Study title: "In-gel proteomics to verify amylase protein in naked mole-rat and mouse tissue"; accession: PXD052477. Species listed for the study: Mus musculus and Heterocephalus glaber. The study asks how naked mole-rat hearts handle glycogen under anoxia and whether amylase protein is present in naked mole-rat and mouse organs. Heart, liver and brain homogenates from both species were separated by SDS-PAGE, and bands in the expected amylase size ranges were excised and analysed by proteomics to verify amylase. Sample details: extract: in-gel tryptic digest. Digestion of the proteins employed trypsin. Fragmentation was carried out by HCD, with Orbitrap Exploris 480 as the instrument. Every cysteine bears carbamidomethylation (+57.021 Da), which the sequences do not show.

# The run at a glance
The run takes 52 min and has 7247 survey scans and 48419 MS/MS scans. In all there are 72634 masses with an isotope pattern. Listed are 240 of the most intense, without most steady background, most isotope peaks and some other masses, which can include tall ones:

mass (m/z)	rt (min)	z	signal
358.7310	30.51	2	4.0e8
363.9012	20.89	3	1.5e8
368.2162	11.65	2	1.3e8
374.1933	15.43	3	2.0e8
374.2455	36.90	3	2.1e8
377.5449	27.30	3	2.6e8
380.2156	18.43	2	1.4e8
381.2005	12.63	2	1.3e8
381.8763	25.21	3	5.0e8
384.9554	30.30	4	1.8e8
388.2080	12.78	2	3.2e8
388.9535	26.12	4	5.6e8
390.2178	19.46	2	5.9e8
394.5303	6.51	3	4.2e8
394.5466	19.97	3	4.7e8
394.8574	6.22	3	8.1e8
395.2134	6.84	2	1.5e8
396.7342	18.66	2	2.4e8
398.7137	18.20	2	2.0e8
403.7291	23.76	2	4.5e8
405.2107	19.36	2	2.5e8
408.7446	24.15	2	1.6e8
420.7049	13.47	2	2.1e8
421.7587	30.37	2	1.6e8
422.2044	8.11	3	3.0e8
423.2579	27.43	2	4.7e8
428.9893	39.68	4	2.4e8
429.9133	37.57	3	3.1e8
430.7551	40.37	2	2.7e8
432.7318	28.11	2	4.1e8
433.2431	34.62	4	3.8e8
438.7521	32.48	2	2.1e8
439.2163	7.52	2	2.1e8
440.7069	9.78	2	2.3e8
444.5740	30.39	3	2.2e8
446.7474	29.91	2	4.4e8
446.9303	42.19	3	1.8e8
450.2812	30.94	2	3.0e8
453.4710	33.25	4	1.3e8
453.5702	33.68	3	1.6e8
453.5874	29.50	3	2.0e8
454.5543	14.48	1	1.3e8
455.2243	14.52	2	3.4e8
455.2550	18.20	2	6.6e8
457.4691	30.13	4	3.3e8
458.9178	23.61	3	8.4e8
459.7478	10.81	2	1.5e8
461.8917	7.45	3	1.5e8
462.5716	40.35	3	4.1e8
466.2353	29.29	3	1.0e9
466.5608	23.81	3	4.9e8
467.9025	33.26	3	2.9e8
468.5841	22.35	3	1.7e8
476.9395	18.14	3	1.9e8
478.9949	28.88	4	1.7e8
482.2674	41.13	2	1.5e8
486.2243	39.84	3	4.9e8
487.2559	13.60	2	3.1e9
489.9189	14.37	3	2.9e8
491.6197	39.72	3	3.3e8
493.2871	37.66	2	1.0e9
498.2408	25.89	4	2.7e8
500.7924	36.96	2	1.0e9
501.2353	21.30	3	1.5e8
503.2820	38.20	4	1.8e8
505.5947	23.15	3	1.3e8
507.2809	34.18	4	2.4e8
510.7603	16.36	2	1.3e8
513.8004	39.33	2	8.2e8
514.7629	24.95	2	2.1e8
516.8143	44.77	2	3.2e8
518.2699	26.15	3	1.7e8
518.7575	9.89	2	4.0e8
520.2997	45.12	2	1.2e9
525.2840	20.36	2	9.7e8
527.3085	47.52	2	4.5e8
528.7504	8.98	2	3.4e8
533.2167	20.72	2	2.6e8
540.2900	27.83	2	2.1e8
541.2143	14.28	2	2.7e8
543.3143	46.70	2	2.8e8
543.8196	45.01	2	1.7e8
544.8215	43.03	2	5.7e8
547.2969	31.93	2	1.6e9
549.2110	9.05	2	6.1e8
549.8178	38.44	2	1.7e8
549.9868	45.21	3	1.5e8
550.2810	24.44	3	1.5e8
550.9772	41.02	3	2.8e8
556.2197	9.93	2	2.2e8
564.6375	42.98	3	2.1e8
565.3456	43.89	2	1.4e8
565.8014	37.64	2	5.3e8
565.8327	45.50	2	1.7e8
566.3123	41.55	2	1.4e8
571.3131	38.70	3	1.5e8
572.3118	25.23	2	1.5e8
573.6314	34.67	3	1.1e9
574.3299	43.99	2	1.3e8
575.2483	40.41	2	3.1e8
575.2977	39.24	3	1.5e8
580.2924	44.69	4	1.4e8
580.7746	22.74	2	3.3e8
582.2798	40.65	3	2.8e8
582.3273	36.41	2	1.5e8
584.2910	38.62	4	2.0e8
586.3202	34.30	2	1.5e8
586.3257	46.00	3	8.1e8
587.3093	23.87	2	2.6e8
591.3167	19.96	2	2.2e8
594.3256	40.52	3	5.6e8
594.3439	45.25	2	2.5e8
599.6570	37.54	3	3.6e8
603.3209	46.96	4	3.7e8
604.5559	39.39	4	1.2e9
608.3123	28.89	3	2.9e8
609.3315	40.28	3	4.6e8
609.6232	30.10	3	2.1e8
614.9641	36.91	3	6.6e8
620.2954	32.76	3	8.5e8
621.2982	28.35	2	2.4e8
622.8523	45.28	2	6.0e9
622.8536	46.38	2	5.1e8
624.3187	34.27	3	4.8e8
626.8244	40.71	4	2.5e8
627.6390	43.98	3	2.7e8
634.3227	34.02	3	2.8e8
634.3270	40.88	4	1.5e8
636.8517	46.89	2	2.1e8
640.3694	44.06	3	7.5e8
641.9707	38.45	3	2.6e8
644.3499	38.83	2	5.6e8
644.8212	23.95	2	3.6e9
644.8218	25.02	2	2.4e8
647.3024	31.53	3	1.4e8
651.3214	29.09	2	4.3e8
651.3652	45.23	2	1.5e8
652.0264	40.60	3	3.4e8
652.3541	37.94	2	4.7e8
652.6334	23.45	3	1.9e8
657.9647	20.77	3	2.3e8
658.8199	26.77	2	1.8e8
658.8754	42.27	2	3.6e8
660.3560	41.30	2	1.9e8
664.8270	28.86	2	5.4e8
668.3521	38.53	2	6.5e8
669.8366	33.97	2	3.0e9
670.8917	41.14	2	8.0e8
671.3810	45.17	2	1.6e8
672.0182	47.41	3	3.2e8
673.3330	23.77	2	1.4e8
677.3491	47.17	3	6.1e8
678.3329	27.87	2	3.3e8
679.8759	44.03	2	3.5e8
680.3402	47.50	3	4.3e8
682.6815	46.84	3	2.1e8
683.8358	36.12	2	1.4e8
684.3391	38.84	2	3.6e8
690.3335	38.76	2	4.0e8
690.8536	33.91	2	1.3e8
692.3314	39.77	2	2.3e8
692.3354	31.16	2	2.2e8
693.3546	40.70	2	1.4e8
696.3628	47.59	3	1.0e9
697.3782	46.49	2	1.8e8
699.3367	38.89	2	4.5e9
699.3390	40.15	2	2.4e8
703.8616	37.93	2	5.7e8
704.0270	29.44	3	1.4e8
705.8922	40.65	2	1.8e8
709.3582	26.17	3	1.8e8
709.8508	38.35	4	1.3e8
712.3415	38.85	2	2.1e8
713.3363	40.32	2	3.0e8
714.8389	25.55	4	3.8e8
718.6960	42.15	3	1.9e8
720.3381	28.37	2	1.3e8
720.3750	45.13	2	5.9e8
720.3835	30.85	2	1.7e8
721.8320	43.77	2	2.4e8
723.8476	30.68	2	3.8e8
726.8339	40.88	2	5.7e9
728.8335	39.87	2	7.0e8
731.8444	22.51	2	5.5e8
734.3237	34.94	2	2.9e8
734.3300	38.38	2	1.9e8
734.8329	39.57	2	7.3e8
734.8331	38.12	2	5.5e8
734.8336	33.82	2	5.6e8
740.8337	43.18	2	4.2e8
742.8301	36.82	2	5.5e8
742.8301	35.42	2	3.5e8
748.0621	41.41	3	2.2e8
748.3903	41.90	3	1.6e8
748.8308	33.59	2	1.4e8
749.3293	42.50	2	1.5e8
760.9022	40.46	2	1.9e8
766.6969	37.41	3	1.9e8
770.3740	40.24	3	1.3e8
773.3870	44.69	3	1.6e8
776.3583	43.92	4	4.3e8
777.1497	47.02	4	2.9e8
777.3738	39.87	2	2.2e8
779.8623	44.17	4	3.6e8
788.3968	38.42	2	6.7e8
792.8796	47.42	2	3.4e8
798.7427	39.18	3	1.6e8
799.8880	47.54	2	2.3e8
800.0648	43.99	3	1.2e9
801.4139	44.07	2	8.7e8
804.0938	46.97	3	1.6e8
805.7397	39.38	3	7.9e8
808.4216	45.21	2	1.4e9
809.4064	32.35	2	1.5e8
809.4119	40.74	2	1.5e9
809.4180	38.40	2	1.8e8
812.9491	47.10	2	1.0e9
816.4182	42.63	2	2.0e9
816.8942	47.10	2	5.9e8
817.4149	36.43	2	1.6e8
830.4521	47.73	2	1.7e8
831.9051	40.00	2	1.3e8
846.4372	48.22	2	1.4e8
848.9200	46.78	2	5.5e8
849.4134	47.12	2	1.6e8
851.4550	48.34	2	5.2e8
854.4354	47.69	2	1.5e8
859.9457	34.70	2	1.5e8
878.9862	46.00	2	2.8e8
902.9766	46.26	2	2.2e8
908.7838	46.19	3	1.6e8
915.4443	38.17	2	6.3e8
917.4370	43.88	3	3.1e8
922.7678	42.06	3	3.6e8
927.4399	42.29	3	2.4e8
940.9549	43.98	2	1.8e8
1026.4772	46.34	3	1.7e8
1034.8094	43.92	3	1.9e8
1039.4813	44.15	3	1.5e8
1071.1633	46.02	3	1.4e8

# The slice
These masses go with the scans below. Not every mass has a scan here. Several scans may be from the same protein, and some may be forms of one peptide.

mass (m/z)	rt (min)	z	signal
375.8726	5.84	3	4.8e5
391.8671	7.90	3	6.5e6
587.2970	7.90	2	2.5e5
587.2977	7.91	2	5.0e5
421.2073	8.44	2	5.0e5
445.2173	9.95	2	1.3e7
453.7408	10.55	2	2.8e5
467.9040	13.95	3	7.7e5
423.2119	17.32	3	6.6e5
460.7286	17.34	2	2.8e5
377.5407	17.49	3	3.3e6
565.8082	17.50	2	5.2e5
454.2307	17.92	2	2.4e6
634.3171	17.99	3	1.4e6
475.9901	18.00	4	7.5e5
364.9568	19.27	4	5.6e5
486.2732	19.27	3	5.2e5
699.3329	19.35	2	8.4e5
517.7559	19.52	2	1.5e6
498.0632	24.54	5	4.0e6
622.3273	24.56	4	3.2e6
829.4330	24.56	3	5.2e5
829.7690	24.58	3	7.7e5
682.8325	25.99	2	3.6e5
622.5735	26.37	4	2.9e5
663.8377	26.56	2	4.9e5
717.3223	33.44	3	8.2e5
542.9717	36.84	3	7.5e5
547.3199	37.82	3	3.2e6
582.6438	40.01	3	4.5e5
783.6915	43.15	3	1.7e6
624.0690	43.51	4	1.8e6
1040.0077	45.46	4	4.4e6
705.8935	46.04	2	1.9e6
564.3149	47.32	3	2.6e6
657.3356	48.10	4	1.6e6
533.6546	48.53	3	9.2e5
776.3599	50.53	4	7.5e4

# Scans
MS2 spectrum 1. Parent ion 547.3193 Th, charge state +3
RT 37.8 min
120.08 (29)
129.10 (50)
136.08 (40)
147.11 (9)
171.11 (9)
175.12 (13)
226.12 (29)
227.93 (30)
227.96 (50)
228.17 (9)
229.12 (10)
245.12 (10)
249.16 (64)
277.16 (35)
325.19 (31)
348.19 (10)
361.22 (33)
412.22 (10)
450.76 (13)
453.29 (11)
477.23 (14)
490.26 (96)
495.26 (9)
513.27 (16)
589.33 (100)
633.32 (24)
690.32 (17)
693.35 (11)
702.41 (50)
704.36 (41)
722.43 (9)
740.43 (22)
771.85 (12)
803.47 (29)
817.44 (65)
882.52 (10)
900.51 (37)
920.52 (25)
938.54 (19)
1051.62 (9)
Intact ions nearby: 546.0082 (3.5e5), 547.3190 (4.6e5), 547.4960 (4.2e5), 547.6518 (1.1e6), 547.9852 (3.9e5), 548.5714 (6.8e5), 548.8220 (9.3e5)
Peak labels: 175.12 -> y(1), 361.22 -> y(3), 490.26 -> y(4), 589.33 -> y(5), 702.41 -> y(6), 803.47 -> y(7), 900.51 -> y(8), 450.76 -> y(8)++, 228.17 -> b(2), 453.29 -> b(4), 740.43 -> b(7), 938.54 -> b(9), 1051.62 -> b(10), 245.12 -> y(2)-NH3, 882.52 -> y(8)-H2O, 722.43 -> b(7)-H2O, 920.52 -> b(9)-H2O, 226.12 -> int(PQ), 229.12 -> int(VE), 325.19 -> int(VPQ), 412.22 -> int(PQVS), 513.27 -> int(PQVST)
Sequences that fit: {"KVPQVSTPTLVEVSR": "confident, 99%"}

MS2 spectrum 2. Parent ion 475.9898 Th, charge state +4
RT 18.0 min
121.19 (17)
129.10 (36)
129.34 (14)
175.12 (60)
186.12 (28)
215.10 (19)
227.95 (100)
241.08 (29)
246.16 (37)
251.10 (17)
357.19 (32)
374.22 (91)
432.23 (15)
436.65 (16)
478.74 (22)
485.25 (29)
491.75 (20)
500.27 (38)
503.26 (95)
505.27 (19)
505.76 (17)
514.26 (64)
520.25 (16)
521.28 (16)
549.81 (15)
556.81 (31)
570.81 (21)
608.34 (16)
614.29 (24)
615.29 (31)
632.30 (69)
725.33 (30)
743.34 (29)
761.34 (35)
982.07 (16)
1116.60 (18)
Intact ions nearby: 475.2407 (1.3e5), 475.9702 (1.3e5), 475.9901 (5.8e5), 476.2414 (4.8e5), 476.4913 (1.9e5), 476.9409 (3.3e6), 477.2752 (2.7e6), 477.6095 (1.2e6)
Peak labels: 175.12 -> y(1), 246.16 -> y(2), 374.22 -> y(3), 503.26 -> y(4), 632.30 -> y(5), 761.34 -> y(6), 215.10 -> b(2), 478.74 -> b(8)++, 514.26 -> b(9)++, 570.81 -> b(10)++, 357.19 -> y(3)-NH3, 485.25 -> y(4)-H2O, 614.29 -> y(5)-H2O, 743.34 -> y(6)-H2O
Sequences that fit: {"VDEREKQAALEEEQAR": "confident, 99%"}

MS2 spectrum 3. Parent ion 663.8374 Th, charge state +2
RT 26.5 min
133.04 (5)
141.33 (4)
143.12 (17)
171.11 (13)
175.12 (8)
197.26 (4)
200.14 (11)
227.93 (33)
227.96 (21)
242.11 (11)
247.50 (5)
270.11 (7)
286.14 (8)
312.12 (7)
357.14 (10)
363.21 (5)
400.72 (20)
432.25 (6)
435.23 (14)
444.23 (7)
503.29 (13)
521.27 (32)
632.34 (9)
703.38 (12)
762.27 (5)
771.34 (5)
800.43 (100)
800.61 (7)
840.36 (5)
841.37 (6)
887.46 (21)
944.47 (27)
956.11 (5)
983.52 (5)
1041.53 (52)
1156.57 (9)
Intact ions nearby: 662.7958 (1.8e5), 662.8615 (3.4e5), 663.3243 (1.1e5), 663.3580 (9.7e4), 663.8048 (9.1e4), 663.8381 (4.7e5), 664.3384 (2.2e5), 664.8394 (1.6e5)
Peak labels: 175.12 -> y(1), 432.25 -> y(4), 503.29 -> y(5), 632.34 -> y(6), 703.38 -> y(7), 800.43 -> y(8), 400.72 -> y(8)++, 887.46 -> y(9), 444.23 -> y(9)++, 944.47 -> y(10), 1041.53 -> y(11), 521.27 -> y(11)++, 1156.57 -> y(12), 171.11 -> b(2), 286.14 -> b(3), 435.23 -> y(9)-H2O++, 143.12 -> a(2), 242.11 -> int(PGS), 270.11 -> int(DPG), 357.14 -> int(DPGS)
Sequences that fit: {"AVDPGSPAEASGLR": "confident, 99%"}

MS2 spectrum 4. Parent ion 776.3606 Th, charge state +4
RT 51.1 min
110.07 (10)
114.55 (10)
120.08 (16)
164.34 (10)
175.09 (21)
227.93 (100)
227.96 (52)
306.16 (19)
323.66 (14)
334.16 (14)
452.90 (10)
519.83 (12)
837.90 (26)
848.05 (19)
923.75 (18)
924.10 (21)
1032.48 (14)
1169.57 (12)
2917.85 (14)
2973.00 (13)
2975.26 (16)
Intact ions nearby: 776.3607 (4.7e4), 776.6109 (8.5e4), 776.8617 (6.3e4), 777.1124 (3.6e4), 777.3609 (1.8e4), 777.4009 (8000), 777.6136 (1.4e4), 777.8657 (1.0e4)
Peak labels: no assignments
Sequences that fit: no reliable match

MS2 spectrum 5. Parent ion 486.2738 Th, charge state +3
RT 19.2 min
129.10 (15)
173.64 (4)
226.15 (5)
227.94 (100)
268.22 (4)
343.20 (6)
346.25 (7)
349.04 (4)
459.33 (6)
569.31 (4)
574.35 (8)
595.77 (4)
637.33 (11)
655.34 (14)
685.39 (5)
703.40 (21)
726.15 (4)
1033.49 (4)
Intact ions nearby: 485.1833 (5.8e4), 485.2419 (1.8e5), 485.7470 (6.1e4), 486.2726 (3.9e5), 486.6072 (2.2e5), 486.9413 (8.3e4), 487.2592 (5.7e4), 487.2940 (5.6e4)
Peak labels: 346.25 -> y(3), 459.33 -> y(4), 703.40 -> y(6), 655.34 -> b(7), 129.10 -> y(1)-H2O, 685.39 -> y(6)-H2O, 637.33 -> b(7)-H2O
Sequences that fit: {"TPKGPSSVEDIKAK": "fairly confident, 90%"}

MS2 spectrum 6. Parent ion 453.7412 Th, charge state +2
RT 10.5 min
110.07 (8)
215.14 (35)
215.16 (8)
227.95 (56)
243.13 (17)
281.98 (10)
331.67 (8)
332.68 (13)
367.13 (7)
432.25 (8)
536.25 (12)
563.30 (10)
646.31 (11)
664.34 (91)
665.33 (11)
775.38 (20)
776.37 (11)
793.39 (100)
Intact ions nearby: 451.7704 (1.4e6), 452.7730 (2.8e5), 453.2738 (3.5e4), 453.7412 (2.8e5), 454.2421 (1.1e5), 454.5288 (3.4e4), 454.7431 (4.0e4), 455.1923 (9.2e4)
Peak labels: 432.25 -> y(3), 563.30 -> y(4), 664.34 -> y(5), 332.68 -> y(5)++, 793.39 -> y(6), 243.13 -> b(2), 775.38 -> y(6)-H2O, 776.37 -> y(6)-NH3, 215.14 -> a(2)
Sequences that fit: {"IETMREK": "fairly confident, 85%"}

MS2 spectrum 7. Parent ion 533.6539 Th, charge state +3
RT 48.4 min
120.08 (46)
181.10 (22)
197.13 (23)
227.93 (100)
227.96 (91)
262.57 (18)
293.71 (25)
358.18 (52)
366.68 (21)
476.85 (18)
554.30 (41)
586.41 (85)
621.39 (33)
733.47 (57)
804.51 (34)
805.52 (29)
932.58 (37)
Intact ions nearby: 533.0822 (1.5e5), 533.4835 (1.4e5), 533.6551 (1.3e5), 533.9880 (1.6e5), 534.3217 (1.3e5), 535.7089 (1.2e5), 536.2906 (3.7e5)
Peak labels: 586.41 -> y(5), 293.71 -> y(5)++, 733.47 -> y(6), 804.51 -> y(7), 932.58 -> y(8), 621.39 -> y(11)++, 358.18 -> b(3), 554.30 -> b(5), 181.10 -> b(2)-CH4SO, 197.13 -> int(PV), 120.08 -> imm. F
Sequences that fit: {"M[+15.9949]PIPVIQAFGILKR": "fairly confident, 90%"}

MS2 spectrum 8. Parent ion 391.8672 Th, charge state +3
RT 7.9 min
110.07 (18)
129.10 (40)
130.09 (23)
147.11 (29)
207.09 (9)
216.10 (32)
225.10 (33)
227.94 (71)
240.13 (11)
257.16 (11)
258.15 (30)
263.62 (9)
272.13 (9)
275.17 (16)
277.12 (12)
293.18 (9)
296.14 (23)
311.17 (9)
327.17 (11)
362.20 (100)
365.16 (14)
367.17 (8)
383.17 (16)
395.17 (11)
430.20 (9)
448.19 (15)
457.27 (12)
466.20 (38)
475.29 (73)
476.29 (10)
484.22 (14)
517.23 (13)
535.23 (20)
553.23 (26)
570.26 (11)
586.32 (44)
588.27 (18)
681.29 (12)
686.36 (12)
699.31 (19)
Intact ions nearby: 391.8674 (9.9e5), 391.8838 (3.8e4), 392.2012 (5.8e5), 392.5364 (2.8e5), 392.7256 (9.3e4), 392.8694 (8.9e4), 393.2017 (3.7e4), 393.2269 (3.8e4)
Peak labels: 147.11 -> y(1), 275.17 -> y(2), 362.20 -> y(3), 475.29 -> y(4), 296.14 -> b(3), 383.17 -> b(4), 484.22 -> b(5), 699.31 -> b(7), 129.10 -> y(1)-H2O, 130.09 -> y(1)-NH3, 257.16 -> y(2)-H2O, 258.15 -> y(2)-NH3, 457.27 -> y(4)-H2O, 586.32 -> y(5)-NH3, 365.16 -> b(4)-H2O, 466.20 -> b(5)-H2O, 553.23 -> b(6)-H2O, 277.12 -> b(6)-H2O++, 681.29 -> b(7)-H2O, 207.09 -> int(SH-H2O), 216.10 -> int(SQ), 225.10 -> int(SH), 110.07 -> imm. H
Sequences that fit: {"ASHSTSQLSQK": "confident, 99%"}

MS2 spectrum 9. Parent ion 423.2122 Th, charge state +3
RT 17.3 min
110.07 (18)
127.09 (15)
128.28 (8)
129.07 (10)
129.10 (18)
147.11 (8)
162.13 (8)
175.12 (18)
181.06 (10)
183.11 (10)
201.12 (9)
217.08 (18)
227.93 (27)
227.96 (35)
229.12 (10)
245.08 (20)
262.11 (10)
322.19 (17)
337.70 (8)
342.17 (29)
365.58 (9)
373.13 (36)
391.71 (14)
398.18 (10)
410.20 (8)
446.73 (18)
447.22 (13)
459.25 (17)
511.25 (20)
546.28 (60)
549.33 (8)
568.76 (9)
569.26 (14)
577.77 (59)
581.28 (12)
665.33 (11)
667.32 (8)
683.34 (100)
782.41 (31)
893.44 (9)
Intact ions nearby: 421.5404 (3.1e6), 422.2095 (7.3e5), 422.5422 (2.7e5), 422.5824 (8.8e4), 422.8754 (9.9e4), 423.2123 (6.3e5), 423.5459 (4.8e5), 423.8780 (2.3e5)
Peak labels: 175.12 -> y(1), 322.19 -> y(2), 459.25 -> y(3), 546.28 -> y(4), 683.34 -> y(5), 342.17 -> y(5)++, 782.41 -> y(6), 391.71 -> y(6)++, 577.77 -> y(9)++, 229.12 -> b(2), 665.33 -> y(5)-H2O, 893.44 -> y(7)-NH3, 446.73 -> y(7)-H2O++, 447.22 -> y(7)-NH3++, 511.25 -> y(8)-H2O++, 568.76 -> y(9)-H2O++, 569.26 -> y(9)-NH3++, 201.12 -> a(2), 217.08 -> int(DE-CO), 245.08 -> int(DE), 373.13 -> int(DEQ), 110.07 -> imm. H
Sequences that fit: {"IDEQVHSHFR": "confident, 99%"}

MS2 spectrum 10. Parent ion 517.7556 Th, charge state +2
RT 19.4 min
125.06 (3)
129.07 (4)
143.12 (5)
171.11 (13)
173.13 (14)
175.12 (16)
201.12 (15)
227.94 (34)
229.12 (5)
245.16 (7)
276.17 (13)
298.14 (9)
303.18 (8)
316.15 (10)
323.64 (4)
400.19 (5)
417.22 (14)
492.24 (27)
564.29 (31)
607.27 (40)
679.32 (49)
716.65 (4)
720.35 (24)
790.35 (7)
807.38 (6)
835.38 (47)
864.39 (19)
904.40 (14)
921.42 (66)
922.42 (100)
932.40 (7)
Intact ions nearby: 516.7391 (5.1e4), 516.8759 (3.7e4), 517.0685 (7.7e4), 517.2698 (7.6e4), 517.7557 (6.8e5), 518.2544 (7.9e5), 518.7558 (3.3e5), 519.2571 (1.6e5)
Peak labels: 175.12 -> y(1), 303.18 -> y(2), 417.22 -> y(3), 564.29 -> y(4), 679.32 -> y(5), 807.38 -> y(6), 864.39 -> y(7), 921.42 -> y(8), 171.11 -> b(2), 400.19 -> y(3)-NH3, 790.35 -> y(6)-NH3, 904.40 -> y(8)-NH3, 143.12 -> a(2)
Sequences that fit: {"LGGQDFNQR": "confident, 99%"}

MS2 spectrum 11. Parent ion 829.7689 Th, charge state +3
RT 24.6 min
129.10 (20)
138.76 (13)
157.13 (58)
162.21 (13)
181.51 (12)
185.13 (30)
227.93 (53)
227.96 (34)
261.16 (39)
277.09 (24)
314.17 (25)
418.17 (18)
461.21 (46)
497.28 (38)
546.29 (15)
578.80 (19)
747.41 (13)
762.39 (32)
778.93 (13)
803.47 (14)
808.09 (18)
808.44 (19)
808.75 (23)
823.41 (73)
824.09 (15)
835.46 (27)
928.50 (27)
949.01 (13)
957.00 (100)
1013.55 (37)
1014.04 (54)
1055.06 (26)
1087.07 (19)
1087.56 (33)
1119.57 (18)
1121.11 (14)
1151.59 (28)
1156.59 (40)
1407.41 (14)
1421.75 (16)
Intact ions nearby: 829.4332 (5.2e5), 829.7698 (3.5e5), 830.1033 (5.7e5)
Peak labels: 261.16 -> y(2), 497.28 -> y(4), 823.41 -> y(7), 1156.59 -> y(10), 578.80 -> y(10)++, 778.93 -> y(14)++, 835.46 -> y(15)++, 928.50 -> y(17)++, 957.00 -> y(18)++, 1013.55 -> y(19)++, 1087.07 -> y(20)++, 1151.59 -> y(21)++, 185.13 -> b(2), 314.17 -> b(3), 461.21 -> b(4), 129.10 -> y(1)-H2O, 157.13 -> a(2), 277.09 -> int(EM[+15.9949])
Sequences that fit: {"AIEM[+15.9949]LGGELGSKKPVHPNDHVNK at M+1": "confident, 99%"}

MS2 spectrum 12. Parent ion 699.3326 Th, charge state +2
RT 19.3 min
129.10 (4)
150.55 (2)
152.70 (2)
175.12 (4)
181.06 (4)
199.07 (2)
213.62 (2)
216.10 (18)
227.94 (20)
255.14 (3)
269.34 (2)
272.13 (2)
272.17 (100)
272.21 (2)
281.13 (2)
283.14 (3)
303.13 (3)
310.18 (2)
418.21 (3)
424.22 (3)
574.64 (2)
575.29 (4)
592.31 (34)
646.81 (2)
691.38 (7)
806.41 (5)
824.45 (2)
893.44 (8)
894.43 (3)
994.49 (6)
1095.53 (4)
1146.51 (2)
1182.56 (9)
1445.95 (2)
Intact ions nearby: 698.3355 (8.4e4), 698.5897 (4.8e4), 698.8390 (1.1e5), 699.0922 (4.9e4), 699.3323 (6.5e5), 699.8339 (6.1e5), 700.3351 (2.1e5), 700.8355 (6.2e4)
Peak labels: 310.18 -> y(2), 424.22 -> y(3), 592.31 -> y(5), 691.38 -> y(6), 806.41 -> y(7), 893.44 -> y(8), 994.49 -> y(9), 1095.53 -> y(10), 1182.56 -> y(11), 216.10 -> b(2), 303.13 -> b(3), 129.10 -> y(1)-H2O, 575.29 -> y(5)-NH3, 646.81 -> y(12)-H2O++, 199.07 -> b(2)-NH3, 283.14 -> int(PAN)
Sequences that fit: {"SQSTTSDVPANYK": "confident, 99%"}

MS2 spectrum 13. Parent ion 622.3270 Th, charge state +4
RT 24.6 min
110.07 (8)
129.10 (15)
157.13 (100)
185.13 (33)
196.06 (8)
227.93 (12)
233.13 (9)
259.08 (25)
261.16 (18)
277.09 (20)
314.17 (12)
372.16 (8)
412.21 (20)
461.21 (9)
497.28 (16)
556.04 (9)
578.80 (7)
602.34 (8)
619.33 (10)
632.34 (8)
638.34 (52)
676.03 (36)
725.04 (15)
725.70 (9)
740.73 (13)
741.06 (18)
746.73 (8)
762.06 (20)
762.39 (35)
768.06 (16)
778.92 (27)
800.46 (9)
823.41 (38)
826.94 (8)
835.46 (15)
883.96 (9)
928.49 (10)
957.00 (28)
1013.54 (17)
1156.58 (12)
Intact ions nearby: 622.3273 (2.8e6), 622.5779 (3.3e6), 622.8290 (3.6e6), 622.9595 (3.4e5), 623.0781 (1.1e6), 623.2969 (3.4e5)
Peak labels: 261.16 -> y(2), 497.28 -> y(4), 823.41 -> y(7), 412.21 -> y(7)++, 1156.58 -> y(10), 578.80 -> y(10)++, 778.92 -> y(14)++, 835.46 -> y(15)++, 928.49 -> y(17)++, 619.33 -> y(17)+++, 957.00 -> y(18)++, 638.34 -> y(18)+++, 1013.54 -> y(19)++, 676.03 -> y(19)+++, 725.04 -> y(20)+++, 768.06 -> y(21)+++, 185.13 -> b(2), 314.17 -> b(3), 461.21 -> b(4), 129.10 -> y(1)-H2O, 826.94 -> y(15)-NH3++, 157.13 -> a(2), 259.08 -> int(EM[+15.9949]-H2O), 277.09 -> int(EM[+15.9949]), 110.07 -> imm. H
Sequences that fit: {"AIEM[+15.9949]LGGELGSKKPVHPNDHVNK": "confident, 99%"}

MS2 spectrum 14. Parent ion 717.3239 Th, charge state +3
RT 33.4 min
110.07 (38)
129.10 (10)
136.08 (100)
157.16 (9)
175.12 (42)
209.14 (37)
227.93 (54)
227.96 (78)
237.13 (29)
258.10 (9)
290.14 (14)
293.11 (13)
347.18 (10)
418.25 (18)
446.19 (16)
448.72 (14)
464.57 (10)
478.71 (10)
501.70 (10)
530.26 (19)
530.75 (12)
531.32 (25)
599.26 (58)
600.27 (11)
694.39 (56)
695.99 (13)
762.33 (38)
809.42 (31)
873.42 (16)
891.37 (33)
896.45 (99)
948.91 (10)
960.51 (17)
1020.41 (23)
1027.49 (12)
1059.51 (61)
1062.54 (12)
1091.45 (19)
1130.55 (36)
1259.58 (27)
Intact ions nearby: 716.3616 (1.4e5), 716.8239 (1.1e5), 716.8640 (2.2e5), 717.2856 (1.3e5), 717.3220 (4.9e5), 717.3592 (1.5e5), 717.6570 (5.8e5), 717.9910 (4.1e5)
Peak labels: 175.12 -> y(1), 290.14 -> y(2), 418.25 -> y(3), 531.32 -> y(4), 694.39 -> y(5), 809.42 -> y(6), 896.45 -> y(7), 448.72 -> y(7)++, 1059.51 -> y(8), 530.26 -> y(8)++, 1130.55 -> y(9), 1259.58 -> y(10), 237.13 -> b(2), 599.26 -> b(5), 762.33 -> b(6), 891.37 -> b(7), 446.19 -> b(7)++, 1020.41 -> b(8), 1091.45 -> b(9), 948.91 -> y(15)-NH3++, 347.18 -> b(3)-H2O, 501.70 -> b(8)-H2O++, 209.14 -> a(2), 695.99 -> parent-CH4SO+++, 293.11 -> int(YE), 110.07 -> imm. H, 136.08 -> imm. Y
Sequences that fit: {"HVQSM[+15.9949]YEEAYSDYLKDR": "confident, 99%"}

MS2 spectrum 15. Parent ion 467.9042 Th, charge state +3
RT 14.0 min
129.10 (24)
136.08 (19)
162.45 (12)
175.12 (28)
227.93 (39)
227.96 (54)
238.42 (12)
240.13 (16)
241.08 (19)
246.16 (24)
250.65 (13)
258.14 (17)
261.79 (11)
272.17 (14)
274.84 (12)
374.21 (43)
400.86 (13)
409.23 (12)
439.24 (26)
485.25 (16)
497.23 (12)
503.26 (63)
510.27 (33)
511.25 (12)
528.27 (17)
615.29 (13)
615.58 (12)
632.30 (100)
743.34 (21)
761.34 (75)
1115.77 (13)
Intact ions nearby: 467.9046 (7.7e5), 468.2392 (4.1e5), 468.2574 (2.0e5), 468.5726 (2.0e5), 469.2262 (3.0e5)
Against scan 2, the neutral mass is about 499.24 Da lighter. The peaks in common include that scan's y(1), y(2), y(3), y(4), y(5) and y(6).
Peak labels: 175.12 -> y(1), 246.16 -> y(2), 374.21 -> y(3), 503.26 -> y(4), 632.30 -> y(5), 761.34 -> y(6), 258.14 -> b(2), 528.27 -> b(5), 485.25 -> y(4)-H2O, 743.34 -> y(6)-H2O, 240.13 -> b(2)-H2O, 439.24 -> b(4)-H2O, 510.27 -> b(5)-H2O, 511.25 -> b(5)-NH3
Sequences that fit: {"EKQAALEEEQAR": "confident, 99%"}

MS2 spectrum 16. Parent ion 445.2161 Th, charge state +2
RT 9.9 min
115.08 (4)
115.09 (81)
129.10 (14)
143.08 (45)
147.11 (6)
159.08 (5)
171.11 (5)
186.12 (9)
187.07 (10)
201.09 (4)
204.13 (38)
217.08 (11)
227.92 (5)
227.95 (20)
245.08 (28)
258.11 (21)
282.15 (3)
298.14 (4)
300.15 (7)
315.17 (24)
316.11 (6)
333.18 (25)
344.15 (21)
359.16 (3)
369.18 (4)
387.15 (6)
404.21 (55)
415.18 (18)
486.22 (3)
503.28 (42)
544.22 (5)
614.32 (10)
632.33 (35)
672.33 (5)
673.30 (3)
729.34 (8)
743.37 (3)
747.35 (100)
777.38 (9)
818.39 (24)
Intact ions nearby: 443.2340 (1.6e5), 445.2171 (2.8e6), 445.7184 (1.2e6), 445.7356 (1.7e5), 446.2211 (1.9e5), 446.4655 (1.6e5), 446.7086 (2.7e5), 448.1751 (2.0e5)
Peak labels: 147.11 -> y(1), 204.13 -> y(2), 333.18 -> y(3), 404.21 -> y(4), 503.28 -> y(5), 632.33 -> y(6), 747.35 -> y(7), 818.39 -> y(8), 143.08 -> b(2), 258.11 -> b(3), 387.15 -> b(4), 486.22 -> b(5), 129.10 -> y(1)-H2O, 186.12 -> y(2)-H2O, 315.17 -> y(3)-H2O, 614.32 -> y(6)-H2O, 729.34 -> y(7)-H2O, 115.09 -> a(2), 359.16 -> a(4), 159.08 -> int(AD-CO), 171.11 -> int(VA), 187.07 -> int(AD), 201.09 -> int(AE), 217.08 -> int(DE-CO), 245.08 -> int(DE), 282.15 -> int(EVA-H2O), 300.15 -> int(EVA), 316.11 -> int(ADE), 344.15 -> int(DEV), 415.18 -> int(ADEV)
Sequences that fit: {"AADEVAEGK": "confident, 99%"}

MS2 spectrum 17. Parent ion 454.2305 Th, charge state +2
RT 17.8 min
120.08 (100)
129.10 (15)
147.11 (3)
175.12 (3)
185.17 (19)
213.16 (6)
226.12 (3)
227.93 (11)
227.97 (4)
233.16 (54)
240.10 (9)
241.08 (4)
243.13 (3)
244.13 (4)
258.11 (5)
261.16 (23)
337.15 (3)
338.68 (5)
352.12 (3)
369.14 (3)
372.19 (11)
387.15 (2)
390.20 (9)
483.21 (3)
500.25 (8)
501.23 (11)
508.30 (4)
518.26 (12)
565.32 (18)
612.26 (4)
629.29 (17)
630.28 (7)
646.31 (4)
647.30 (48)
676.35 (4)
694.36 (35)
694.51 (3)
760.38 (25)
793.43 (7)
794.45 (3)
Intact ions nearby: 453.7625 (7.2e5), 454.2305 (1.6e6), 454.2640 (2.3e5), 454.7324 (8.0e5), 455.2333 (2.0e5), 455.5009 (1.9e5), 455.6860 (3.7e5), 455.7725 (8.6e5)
Peak labels: 147.11 -> y(1), 647.30 -> y(5), 760.38 -> y(6), 261.16 -> b(2), 390.20 -> b(3), 518.26 -> b(4), 646.31 -> b(5), 129.10 -> y(1)-H2O, 244.13 -> y(2)-H2O, 630.28 -> y(5)-NH3, 372.19 -> b(3)-H2O, 500.25 -> b(4)-H2O, 501.23 -> b(4)-NH3, 629.29 -> b(5)-NH3, 233.16 -> a(2), 243.13 -> int(LE), 120.08 -> imm. F
Sequences that fit: {"FLEQQDK": "confident, 99%"}

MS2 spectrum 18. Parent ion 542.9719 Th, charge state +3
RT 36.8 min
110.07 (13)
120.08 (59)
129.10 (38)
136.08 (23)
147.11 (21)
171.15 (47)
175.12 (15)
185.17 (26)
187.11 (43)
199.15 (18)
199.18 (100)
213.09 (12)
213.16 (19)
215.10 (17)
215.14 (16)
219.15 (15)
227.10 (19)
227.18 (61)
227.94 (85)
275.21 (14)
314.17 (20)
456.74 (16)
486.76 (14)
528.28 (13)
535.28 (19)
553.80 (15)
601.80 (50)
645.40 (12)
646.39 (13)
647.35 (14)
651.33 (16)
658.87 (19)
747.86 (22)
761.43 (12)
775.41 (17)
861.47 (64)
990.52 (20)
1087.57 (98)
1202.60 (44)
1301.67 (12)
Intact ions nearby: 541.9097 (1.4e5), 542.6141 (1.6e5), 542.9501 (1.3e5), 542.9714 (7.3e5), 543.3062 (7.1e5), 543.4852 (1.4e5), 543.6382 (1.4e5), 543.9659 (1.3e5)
Peak labels: 147.11 -> y(1), 275.21 -> y(2), 645.40 -> y(5), 861.47 -> y(7), 990.52 -> y(8), 1087.57 -> y(9), 1202.60 -> y(10), 601.80 -> y(10)++, 1301.67 -> y(11), 651.33 -> y(11)++, 227.18 -> b(2), 129.10 -> y(1)-H2O, 486.76 -> y(8)-H2O++, 535.28 -> y(9)-H2O++, 199.18 -> a(2), 171.15 -> int(VV-CO), 185.17 -> int(LV-CO), 187.11 -> int(VD-CO), 199.15 -> int(VV), 213.09 -> int(DP), 213.16 -> int(LV), 215.10 -> int(VD), 227.10 -> int(PE), 314.17 -> int(VVD)
Sequences that fit: {"LLVVDPETDEQLKK": "confident, 99%"}

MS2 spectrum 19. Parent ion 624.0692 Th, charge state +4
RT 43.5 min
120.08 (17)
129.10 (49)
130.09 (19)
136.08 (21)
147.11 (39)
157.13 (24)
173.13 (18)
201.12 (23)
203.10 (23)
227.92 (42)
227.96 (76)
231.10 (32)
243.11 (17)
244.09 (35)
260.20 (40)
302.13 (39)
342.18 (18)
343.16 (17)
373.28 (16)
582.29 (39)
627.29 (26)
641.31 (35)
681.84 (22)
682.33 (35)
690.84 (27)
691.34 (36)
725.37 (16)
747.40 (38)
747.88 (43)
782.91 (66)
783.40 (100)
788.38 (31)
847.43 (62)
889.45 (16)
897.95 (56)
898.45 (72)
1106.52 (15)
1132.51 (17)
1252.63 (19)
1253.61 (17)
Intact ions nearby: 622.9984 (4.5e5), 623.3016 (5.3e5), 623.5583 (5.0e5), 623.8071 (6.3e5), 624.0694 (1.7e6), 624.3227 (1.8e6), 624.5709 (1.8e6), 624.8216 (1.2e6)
Peak labels: no assignments
Sequences that fit: unknown

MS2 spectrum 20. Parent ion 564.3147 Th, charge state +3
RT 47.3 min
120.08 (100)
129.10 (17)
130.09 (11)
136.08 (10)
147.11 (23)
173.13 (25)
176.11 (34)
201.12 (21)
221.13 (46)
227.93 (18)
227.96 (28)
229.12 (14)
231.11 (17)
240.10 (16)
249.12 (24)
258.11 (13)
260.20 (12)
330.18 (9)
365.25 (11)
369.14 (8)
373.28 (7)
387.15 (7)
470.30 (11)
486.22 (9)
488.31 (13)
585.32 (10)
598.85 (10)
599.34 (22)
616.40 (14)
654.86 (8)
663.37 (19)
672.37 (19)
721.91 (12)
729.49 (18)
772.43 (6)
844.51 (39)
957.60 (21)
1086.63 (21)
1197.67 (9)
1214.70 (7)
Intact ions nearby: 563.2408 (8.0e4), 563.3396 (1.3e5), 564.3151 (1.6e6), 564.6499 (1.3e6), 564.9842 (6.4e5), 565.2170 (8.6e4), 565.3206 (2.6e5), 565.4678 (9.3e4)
Peak labels: 147.11 -> y(1), 260.20 -> y(2), 373.28 -> y(3), 488.31 -> y(4), 616.40 -> y(5), 729.49 -> y(6), 365.25 -> y(6)++, 844.51 -> y(7), 957.60 -> y(8), 1086.63 -> y(9), 1214.70 -> y(10), 672.37 -> y(11)++, 721.91 -> y(12)++, 772.43 -> y(13)++, 249.12 -> b(2), 129.10 -> y(1)-H2O, 130.09 -> y(1)-NH3, 470.30 -> y(4)-H2O, 1197.67 -> y(10)-NH3, 598.85 -> y(10)-H2O++, 599.34 -> y(10)-NH3++, 663.37 -> y(11)-H2O++, 231.11 -> b(2)-H2O, 330.18 -> b(3)-H2O, 221.13 -> a(2), 173.13 -> int(TV-CO), 201.12 -> int(TV), 229.12 -> int(VE), 240.10 -> int(EQ-H2O), 258.11 -> int(EQ), 486.22 -> int(VEQE), 120.08 -> imm. F
Sequences that fit: {"FTVEQEIDLKDILK": "confident, 99%"}

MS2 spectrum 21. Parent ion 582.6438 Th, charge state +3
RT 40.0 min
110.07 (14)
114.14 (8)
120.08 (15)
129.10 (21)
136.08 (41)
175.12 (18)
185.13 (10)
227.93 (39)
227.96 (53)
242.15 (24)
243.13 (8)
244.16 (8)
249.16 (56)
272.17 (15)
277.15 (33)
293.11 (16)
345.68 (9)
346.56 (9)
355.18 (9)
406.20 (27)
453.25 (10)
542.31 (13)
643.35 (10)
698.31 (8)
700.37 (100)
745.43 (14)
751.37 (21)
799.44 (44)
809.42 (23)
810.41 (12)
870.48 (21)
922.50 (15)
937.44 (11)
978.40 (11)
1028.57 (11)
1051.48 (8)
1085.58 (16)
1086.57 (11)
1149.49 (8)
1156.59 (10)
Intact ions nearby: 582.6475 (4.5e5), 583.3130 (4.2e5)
Peak labels: 175.12 -> y(1), 542.31 -> y(5), 643.35 -> y(6), 700.37 -> y(7), 799.44 -> y(8), 870.48 -> y(9), 1028.57 -> y(11), 1085.58 -> y(12), 1156.59 -> y(13), 277.15 -> b(2), 406.20 -> b(3), 355.18 -> y(3)-NH3, 249.16 -> a(2), 185.13 -> int(LA), 243.13 -> int(EL), 293.11 -> int(YE), 136.08 -> imm. Y
Sequences that fit: {"IYELAAGGTAVGTGLNT[-18.0106]R": "fairly confident, 85%"}

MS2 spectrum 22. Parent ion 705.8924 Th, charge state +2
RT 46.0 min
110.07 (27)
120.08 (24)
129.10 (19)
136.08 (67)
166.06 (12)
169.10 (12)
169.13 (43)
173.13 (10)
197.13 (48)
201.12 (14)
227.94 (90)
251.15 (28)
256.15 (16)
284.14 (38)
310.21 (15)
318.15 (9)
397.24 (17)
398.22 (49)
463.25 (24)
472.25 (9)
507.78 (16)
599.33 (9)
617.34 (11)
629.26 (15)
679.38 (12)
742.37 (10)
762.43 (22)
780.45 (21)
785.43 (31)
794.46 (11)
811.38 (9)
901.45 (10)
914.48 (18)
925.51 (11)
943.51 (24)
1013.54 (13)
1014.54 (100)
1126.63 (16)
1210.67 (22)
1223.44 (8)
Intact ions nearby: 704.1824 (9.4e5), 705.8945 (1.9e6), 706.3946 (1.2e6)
Peak labels: no assignments
Sequences that fit: unknown

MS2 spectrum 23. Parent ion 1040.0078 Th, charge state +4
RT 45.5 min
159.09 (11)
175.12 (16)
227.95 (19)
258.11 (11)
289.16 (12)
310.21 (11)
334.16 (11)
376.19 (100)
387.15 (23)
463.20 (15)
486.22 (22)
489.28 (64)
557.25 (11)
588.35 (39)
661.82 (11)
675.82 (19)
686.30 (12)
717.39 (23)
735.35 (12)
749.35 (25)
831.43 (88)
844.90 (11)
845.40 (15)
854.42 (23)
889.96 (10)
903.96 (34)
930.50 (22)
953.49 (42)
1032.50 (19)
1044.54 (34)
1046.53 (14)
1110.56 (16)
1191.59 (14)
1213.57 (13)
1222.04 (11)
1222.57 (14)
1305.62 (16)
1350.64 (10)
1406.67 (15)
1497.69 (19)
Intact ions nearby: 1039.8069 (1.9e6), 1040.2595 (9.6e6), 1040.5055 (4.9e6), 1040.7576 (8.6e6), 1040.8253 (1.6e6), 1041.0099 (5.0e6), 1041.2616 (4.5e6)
Compared with scan 16, this peptide measures about 3267.58 Da heavier. Recurring here: scan 16's b(3), b(4) and b(5).
Peak labels: 175.12 -> y(1), 289.16 -> y(2), 376.19 -> y(3), 489.28 -> y(4), 588.35 -> y(5), 717.39 -> y(6), 831.43 -> y(7), 930.50 -> y(8), 1044.54 -> y(9), 1191.59 -> y(10), 1305.62 -> y(11), 1406.67 -> y(12), 258.11 -> b(3), 387.15 -> b(4), 486.22 -> b(5), 557.25 -> b(6), 686.30 -> b(7), 1213.57 -> b(12), 1350.64 -> b(13), 675.82 -> b(13)++, 1497.69 -> b(14), 749.35 -> b(14)++, 854.42 -> b(16)++, 903.96 -> b(17)++, 953.49 -> b(18)++, 1046.53 -> b(19)++, 1110.56 -> b(20)++, 310.21 -> int(PLV), 159.09 -> imm. W
Sequences that fit: {"AADEVAEGKLNDHFPLVVWQTGSGTQTNM[+15.9949]NVNEVISNR": "confident, 99%"}

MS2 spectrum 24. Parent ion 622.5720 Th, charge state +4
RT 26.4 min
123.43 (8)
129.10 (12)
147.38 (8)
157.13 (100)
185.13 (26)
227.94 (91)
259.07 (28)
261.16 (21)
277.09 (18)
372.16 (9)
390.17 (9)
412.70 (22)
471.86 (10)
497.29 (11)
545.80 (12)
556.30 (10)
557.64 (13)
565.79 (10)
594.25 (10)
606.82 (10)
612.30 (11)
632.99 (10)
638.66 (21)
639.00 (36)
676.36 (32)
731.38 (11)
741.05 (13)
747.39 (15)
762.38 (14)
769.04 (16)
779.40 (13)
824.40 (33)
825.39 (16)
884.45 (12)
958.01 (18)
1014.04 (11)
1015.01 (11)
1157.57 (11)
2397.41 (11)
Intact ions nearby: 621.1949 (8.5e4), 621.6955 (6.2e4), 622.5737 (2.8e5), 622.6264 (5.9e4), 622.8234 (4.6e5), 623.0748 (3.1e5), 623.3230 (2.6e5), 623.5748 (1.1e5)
Compared with scan 13, this peptide measures about 0.98 Da heavier. The peaks in common include scan 13's b(2), y(2) and y(4). Shifted by that mass, divided by the ion's charge: that scan's y(7) to 824.40, y(7)++ to 412.70, y(10) to 1157.57, y(14)++ to 779.40, y(18)+++ to 638.66.
Peak labels: 261.16 -> y(2), 497.29 -> y(4), 612.30 -> y(5), 824.40 -> y(7), 412.70 -> y(7)++, 1157.57 -> y(10), 779.40 -> y(14)++, 557.64 -> y(15)+++, 638.66 -> y(18)+++, 1014.04 -> y(19)++, 676.36 -> y(19)+++, 185.13 -> b(2), 129.10 -> y(1)-H2O, 157.13 -> a(2), 259.07 -> int(EM[+15.9949]-H2O), 277.09 -> int(EM[+15.9949]), 372.16 -> int(IEM[+15.9949]-H2O), 390.17 -> int(IEM[+15.9949]), 639.00 -> y(18)+++ M+1
Sequences that fit: {"AIEM[+15.9949]LGGELGSKKPVHPN[+0.9840]DHVNK": "fairly confident, 90%"}

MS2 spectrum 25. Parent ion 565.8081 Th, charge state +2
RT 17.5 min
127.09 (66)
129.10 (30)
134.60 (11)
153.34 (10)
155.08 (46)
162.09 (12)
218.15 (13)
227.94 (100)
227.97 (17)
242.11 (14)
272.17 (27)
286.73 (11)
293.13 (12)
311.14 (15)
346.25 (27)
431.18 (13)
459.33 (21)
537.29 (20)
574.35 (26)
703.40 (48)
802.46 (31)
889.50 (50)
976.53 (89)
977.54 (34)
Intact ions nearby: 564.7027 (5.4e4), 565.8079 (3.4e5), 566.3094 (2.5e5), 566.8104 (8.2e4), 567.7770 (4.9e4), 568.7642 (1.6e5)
Relative to scan 5, the neutral mass is about 326.20 Da lighter. Recurring here: that scan's y(3), y(4) and y(6).
Peak labels: 218.15 -> y(2), 346.25 -> y(3), 459.33 -> y(4), 574.35 -> y(5), 703.40 -> y(6), 802.46 -> y(7), 889.50 -> y(8), 976.53 -> y(9), 537.29 -> y(10)++, 155.08 -> b(2), 242.11 -> b(3), 129.10 -> y(1)-H2O, 311.14 -> b(4)-H2O, 127.09 -> a(2), 431.18 -> int(SVED)
Sequences that fit: {"GPSSVEDIKAK": "confident, 99%"}

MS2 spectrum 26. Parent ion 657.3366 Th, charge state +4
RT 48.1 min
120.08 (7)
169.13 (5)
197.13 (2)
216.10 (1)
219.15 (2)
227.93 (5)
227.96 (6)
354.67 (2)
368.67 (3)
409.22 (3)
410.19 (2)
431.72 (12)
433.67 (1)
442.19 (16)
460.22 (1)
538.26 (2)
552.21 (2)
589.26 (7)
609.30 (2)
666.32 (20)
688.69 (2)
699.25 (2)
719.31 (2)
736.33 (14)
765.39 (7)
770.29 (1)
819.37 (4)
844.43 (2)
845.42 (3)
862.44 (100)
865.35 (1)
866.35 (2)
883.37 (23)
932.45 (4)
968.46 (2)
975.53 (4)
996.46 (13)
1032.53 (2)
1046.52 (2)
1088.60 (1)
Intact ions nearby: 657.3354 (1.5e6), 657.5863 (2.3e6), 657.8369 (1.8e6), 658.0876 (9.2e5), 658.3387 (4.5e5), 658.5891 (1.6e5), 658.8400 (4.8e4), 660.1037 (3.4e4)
Peak labels: 431.72 -> y(7)++, 975.53 -> y(8), 1032.53 -> y(19)++, 862.44 -> b(9), 845.42 -> y(7)-NH3, 844.43 -> b(9)-H2O, 120.08 -> imm. F
Sequences that fit: {"VGDPPPEGLPGFNSGVMLLNLEAM[+15.9949]R": "tentative, 60%"}
Probably co-isolated: LAM[+15.9949]QEFM[+15.9949]ILPVGAESFR [z=3] - 409.22 -> y(3), 460.22 -> b(4), 589.26 -> b(5), 609.30 -> y(5), 666.32 -> y(6), 736.33 -> b(6), 765.39 -> y(7), 883.37 -> b(7), 996.46 -> b(8), 1088.60 -> y(10)

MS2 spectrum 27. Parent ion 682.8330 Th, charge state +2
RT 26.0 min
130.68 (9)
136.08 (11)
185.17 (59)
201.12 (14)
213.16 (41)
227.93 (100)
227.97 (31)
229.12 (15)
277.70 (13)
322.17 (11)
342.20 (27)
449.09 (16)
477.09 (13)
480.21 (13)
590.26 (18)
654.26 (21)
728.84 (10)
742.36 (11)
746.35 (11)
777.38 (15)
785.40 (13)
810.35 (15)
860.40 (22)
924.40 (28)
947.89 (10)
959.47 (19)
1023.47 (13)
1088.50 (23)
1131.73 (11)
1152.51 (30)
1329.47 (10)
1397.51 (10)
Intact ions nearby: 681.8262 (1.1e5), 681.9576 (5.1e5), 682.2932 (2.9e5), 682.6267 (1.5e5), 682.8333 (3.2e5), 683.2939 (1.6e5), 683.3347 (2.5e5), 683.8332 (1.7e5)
Peak labels: 480.21 -> y(4), 810.35 -> y(7), 924.40 -> y(8), 1023.47 -> y(9), 1152.51 -> y(10), 213.16 -> b(2), 342.20 -> b(3), 746.35 -> y(7)-CH4SO, 860.40 -> y(8)-CH4SO, 959.47 -> y(9)-CH4SO, 1088.50 -> y(10)-CH4SO, 185.17 -> a(2)
Sequences that fit: {"IVEVNGICM[+15.9949]EGK": "fairly confident, 90%"}

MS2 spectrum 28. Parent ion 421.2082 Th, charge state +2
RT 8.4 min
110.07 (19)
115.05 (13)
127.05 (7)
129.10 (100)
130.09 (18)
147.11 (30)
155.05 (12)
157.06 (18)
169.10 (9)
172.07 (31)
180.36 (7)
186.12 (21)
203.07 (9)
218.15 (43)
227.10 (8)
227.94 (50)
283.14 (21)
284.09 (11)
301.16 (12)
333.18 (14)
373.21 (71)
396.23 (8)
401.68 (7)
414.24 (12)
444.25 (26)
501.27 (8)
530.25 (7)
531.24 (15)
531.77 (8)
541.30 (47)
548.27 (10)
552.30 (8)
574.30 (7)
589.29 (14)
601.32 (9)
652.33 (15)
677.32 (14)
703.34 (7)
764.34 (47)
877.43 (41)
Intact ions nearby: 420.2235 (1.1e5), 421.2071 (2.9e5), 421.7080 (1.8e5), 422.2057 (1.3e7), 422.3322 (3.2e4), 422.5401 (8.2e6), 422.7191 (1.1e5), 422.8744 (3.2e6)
Peak labels: 147.11 -> y(1), 373.21 -> y(3), 444.25 -> y(4), 541.30 -> y(5), 172.07 -> b(2), 129.10 -> y(1)-H2O, 130.09 -> y(1)-NH3, 652.33 -> y(6)-H2O, 155.05 -> b(2)-NH3, 284.09 -> b(3)-NH3
Sequences that fit: {"GNEPAPEK": "confident, 99%"}
Probably co-isolated: SDGKISEQSDAK [z=3] - 203.07 -> b(2), 218.15 -> y(2), 333.18 -> y(3), 501.27 -> b(5), 548.27 -> y(5), 677.32 -> y(6), 764.34 -> y(7), 877.43 -> y(8)

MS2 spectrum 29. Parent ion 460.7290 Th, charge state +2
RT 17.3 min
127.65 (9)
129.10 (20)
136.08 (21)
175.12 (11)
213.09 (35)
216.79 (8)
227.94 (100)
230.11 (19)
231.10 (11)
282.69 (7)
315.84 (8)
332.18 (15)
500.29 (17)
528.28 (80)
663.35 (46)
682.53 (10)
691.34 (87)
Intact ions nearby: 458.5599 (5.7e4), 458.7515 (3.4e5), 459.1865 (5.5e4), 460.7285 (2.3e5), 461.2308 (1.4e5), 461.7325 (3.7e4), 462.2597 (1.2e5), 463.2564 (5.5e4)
Peak labels: no assignments
Sequences that fit: unidentified

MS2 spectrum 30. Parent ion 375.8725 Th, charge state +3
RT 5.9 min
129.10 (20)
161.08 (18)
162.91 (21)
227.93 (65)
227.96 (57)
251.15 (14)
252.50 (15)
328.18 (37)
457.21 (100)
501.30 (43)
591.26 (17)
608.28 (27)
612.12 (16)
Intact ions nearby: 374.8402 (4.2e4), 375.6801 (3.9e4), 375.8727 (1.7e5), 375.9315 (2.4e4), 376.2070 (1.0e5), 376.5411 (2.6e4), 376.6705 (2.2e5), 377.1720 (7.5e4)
Peak labels: 501.30 -> y(4), 251.15 -> y(4)++, 328.18 -> b(3), 457.21 -> b(4), 129.10 -> y(1)-H2O, 608.28 -> b(6)-NH3
Sequences that fit: {"RGNEPAPEKK": "fairly confident, 90%"}

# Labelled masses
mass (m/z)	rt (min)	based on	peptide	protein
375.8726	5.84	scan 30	RGNEPAPEKK	Smap2
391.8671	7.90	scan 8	ASHSTSQLSQK	Wdr37
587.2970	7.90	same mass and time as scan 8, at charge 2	ASHSTSQLSQK	Wdr37
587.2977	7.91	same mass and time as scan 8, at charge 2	ASHSTSQLSQK	Wdr37
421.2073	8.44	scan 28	GNEPAPEK	Smap2
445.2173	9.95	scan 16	AADEVAEGK	Fh
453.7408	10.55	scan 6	IETMREK	ALB of Bos taurus, a contaminant
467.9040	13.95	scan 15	EKQAALEEEQAR	Picalm
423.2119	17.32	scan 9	IDEQVHSHFR	Tbc1d22b
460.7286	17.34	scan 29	unknown	-
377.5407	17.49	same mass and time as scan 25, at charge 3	GPSSVEDIKAK	Npm1
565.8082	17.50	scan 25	GPSSVEDIKAK	Npm1
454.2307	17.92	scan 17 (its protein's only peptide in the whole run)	FLEQQDK	LOW QUALITY PROTEIN: keratin, type II cytoskeletal 6A-like (A0AAX6QMD1) (rests on one peptide)
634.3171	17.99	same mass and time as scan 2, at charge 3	VDEREKQAALEEEQAR	Picalm
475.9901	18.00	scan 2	VDEREKQAALEEEQAR	Picalm
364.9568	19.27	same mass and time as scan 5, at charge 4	TPKGPSSVEDIKAK	Npm1
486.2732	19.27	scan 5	TPKGPSSVEDIKAK	Npm1
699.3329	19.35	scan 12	SQSTTSDVPANYK	Tbc1d22b
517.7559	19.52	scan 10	LGGQDFNQR	Hspa13
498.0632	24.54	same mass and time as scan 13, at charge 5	AIEM[+15.9949]LGGELGSKKPVHPNDHVNK	Fh
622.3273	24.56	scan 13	AIEM[+15.9949]LGGELGSKKPVHPNDHVNK	Fh
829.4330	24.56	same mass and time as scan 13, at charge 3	AIEM[+15.9949]LGGELGSKKPVHPNDHVNK	Fh
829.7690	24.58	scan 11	AIEM[+15.9949]LGGELGSKKPVHPNDHVNK at M+1	Fh
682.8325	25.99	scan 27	IVEVNGICM[+15.9949]EGK	SLC9A3R1
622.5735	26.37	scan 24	AIEM[+15.9949]LGGELGSKKPVHPN[+0.9840]DHVNK	Fh
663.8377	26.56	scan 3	AVDPGSPAEASGLR	SLC9A3R1
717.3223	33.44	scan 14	HVQSM[+15.9949]YEEAYSDYLKDR	Tspan2
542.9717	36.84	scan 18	LLVVDPETDEQLKK	SLC9A3R1
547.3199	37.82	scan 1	KVPQVSTPTLVEVSR	ALB of Bos taurus, a contaminant
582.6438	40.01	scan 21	IYELAAGGTAVGTGLNT[-18.0106]R	Fh
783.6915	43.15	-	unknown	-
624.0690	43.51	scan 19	unknown	-
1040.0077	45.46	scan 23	AADEVAEGKLNDHFPLVVWQTGSGTQTNM[+15.9949]NVNEVISNR	Fh
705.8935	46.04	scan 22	unknown	-
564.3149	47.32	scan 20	FTVEQEIDLKDILK	Serpini1
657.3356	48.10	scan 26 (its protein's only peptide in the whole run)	VGDPPPEGLPGFNSGVMLLNLEAM[+15.9949]R (uncertain)	Xxylt1, if the peptide is right (rests on one peptide)
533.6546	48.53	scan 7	M[+15.9949]PIPVIQAFGILKR	Fh
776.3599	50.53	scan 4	unknown	-

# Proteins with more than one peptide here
- Scans 1 and 6: 2 peptides of Albumin (ALB, P02769, Bos taurus), a common contaminant. These scans cover residues 205-211 and 437-451 of its 607 residues.
- Scans 2 and 15: 2 peptides of Phosphatidylinositol-binding clathrin assembly protein (Picalm, Q7M6Y3, Mus musculus). These scans cover residues 319-334 of its 660 residues.
- Scans 3, 18 and 27: 3 peptides of Na(+)/H(+) exchange regulatory cofactor NHE-RF (SLC9A3R1, A0A0P6JC50, Heterocephalus glaber). These scans cover residues 88-101, 181-194 and 199-210 of its 358 residues.
- Scans 5 and 25: 2 peptides of Nucleophosmin (Npm1, Q61937, Mus musculus). These scans cover residues 235-248 of its 292 residues.
- Scans 7, 11, 13, 16, 21, 23 and 24: 5 peptides of Fumarate hydratase, mitochondrial (Fh, P97807, Mus musculus). These scans cover residues 85-98, 120-180 and 266-283 of its 507 residues.
- Scans 9 and 12: 2 peptides of TBC1 domain family, member 22B (Tbc1d22b, Q80VE5, Mus musculus). These scans cover residues 114-126 and 387-396 of its 505 residues.
- Scans 28 and 30: 2 peptides of Stromal membrane-associated protein 2 (Smap2, Q7TN29, Mus musculus). These scans cover residues 143-152 of its 428 residues.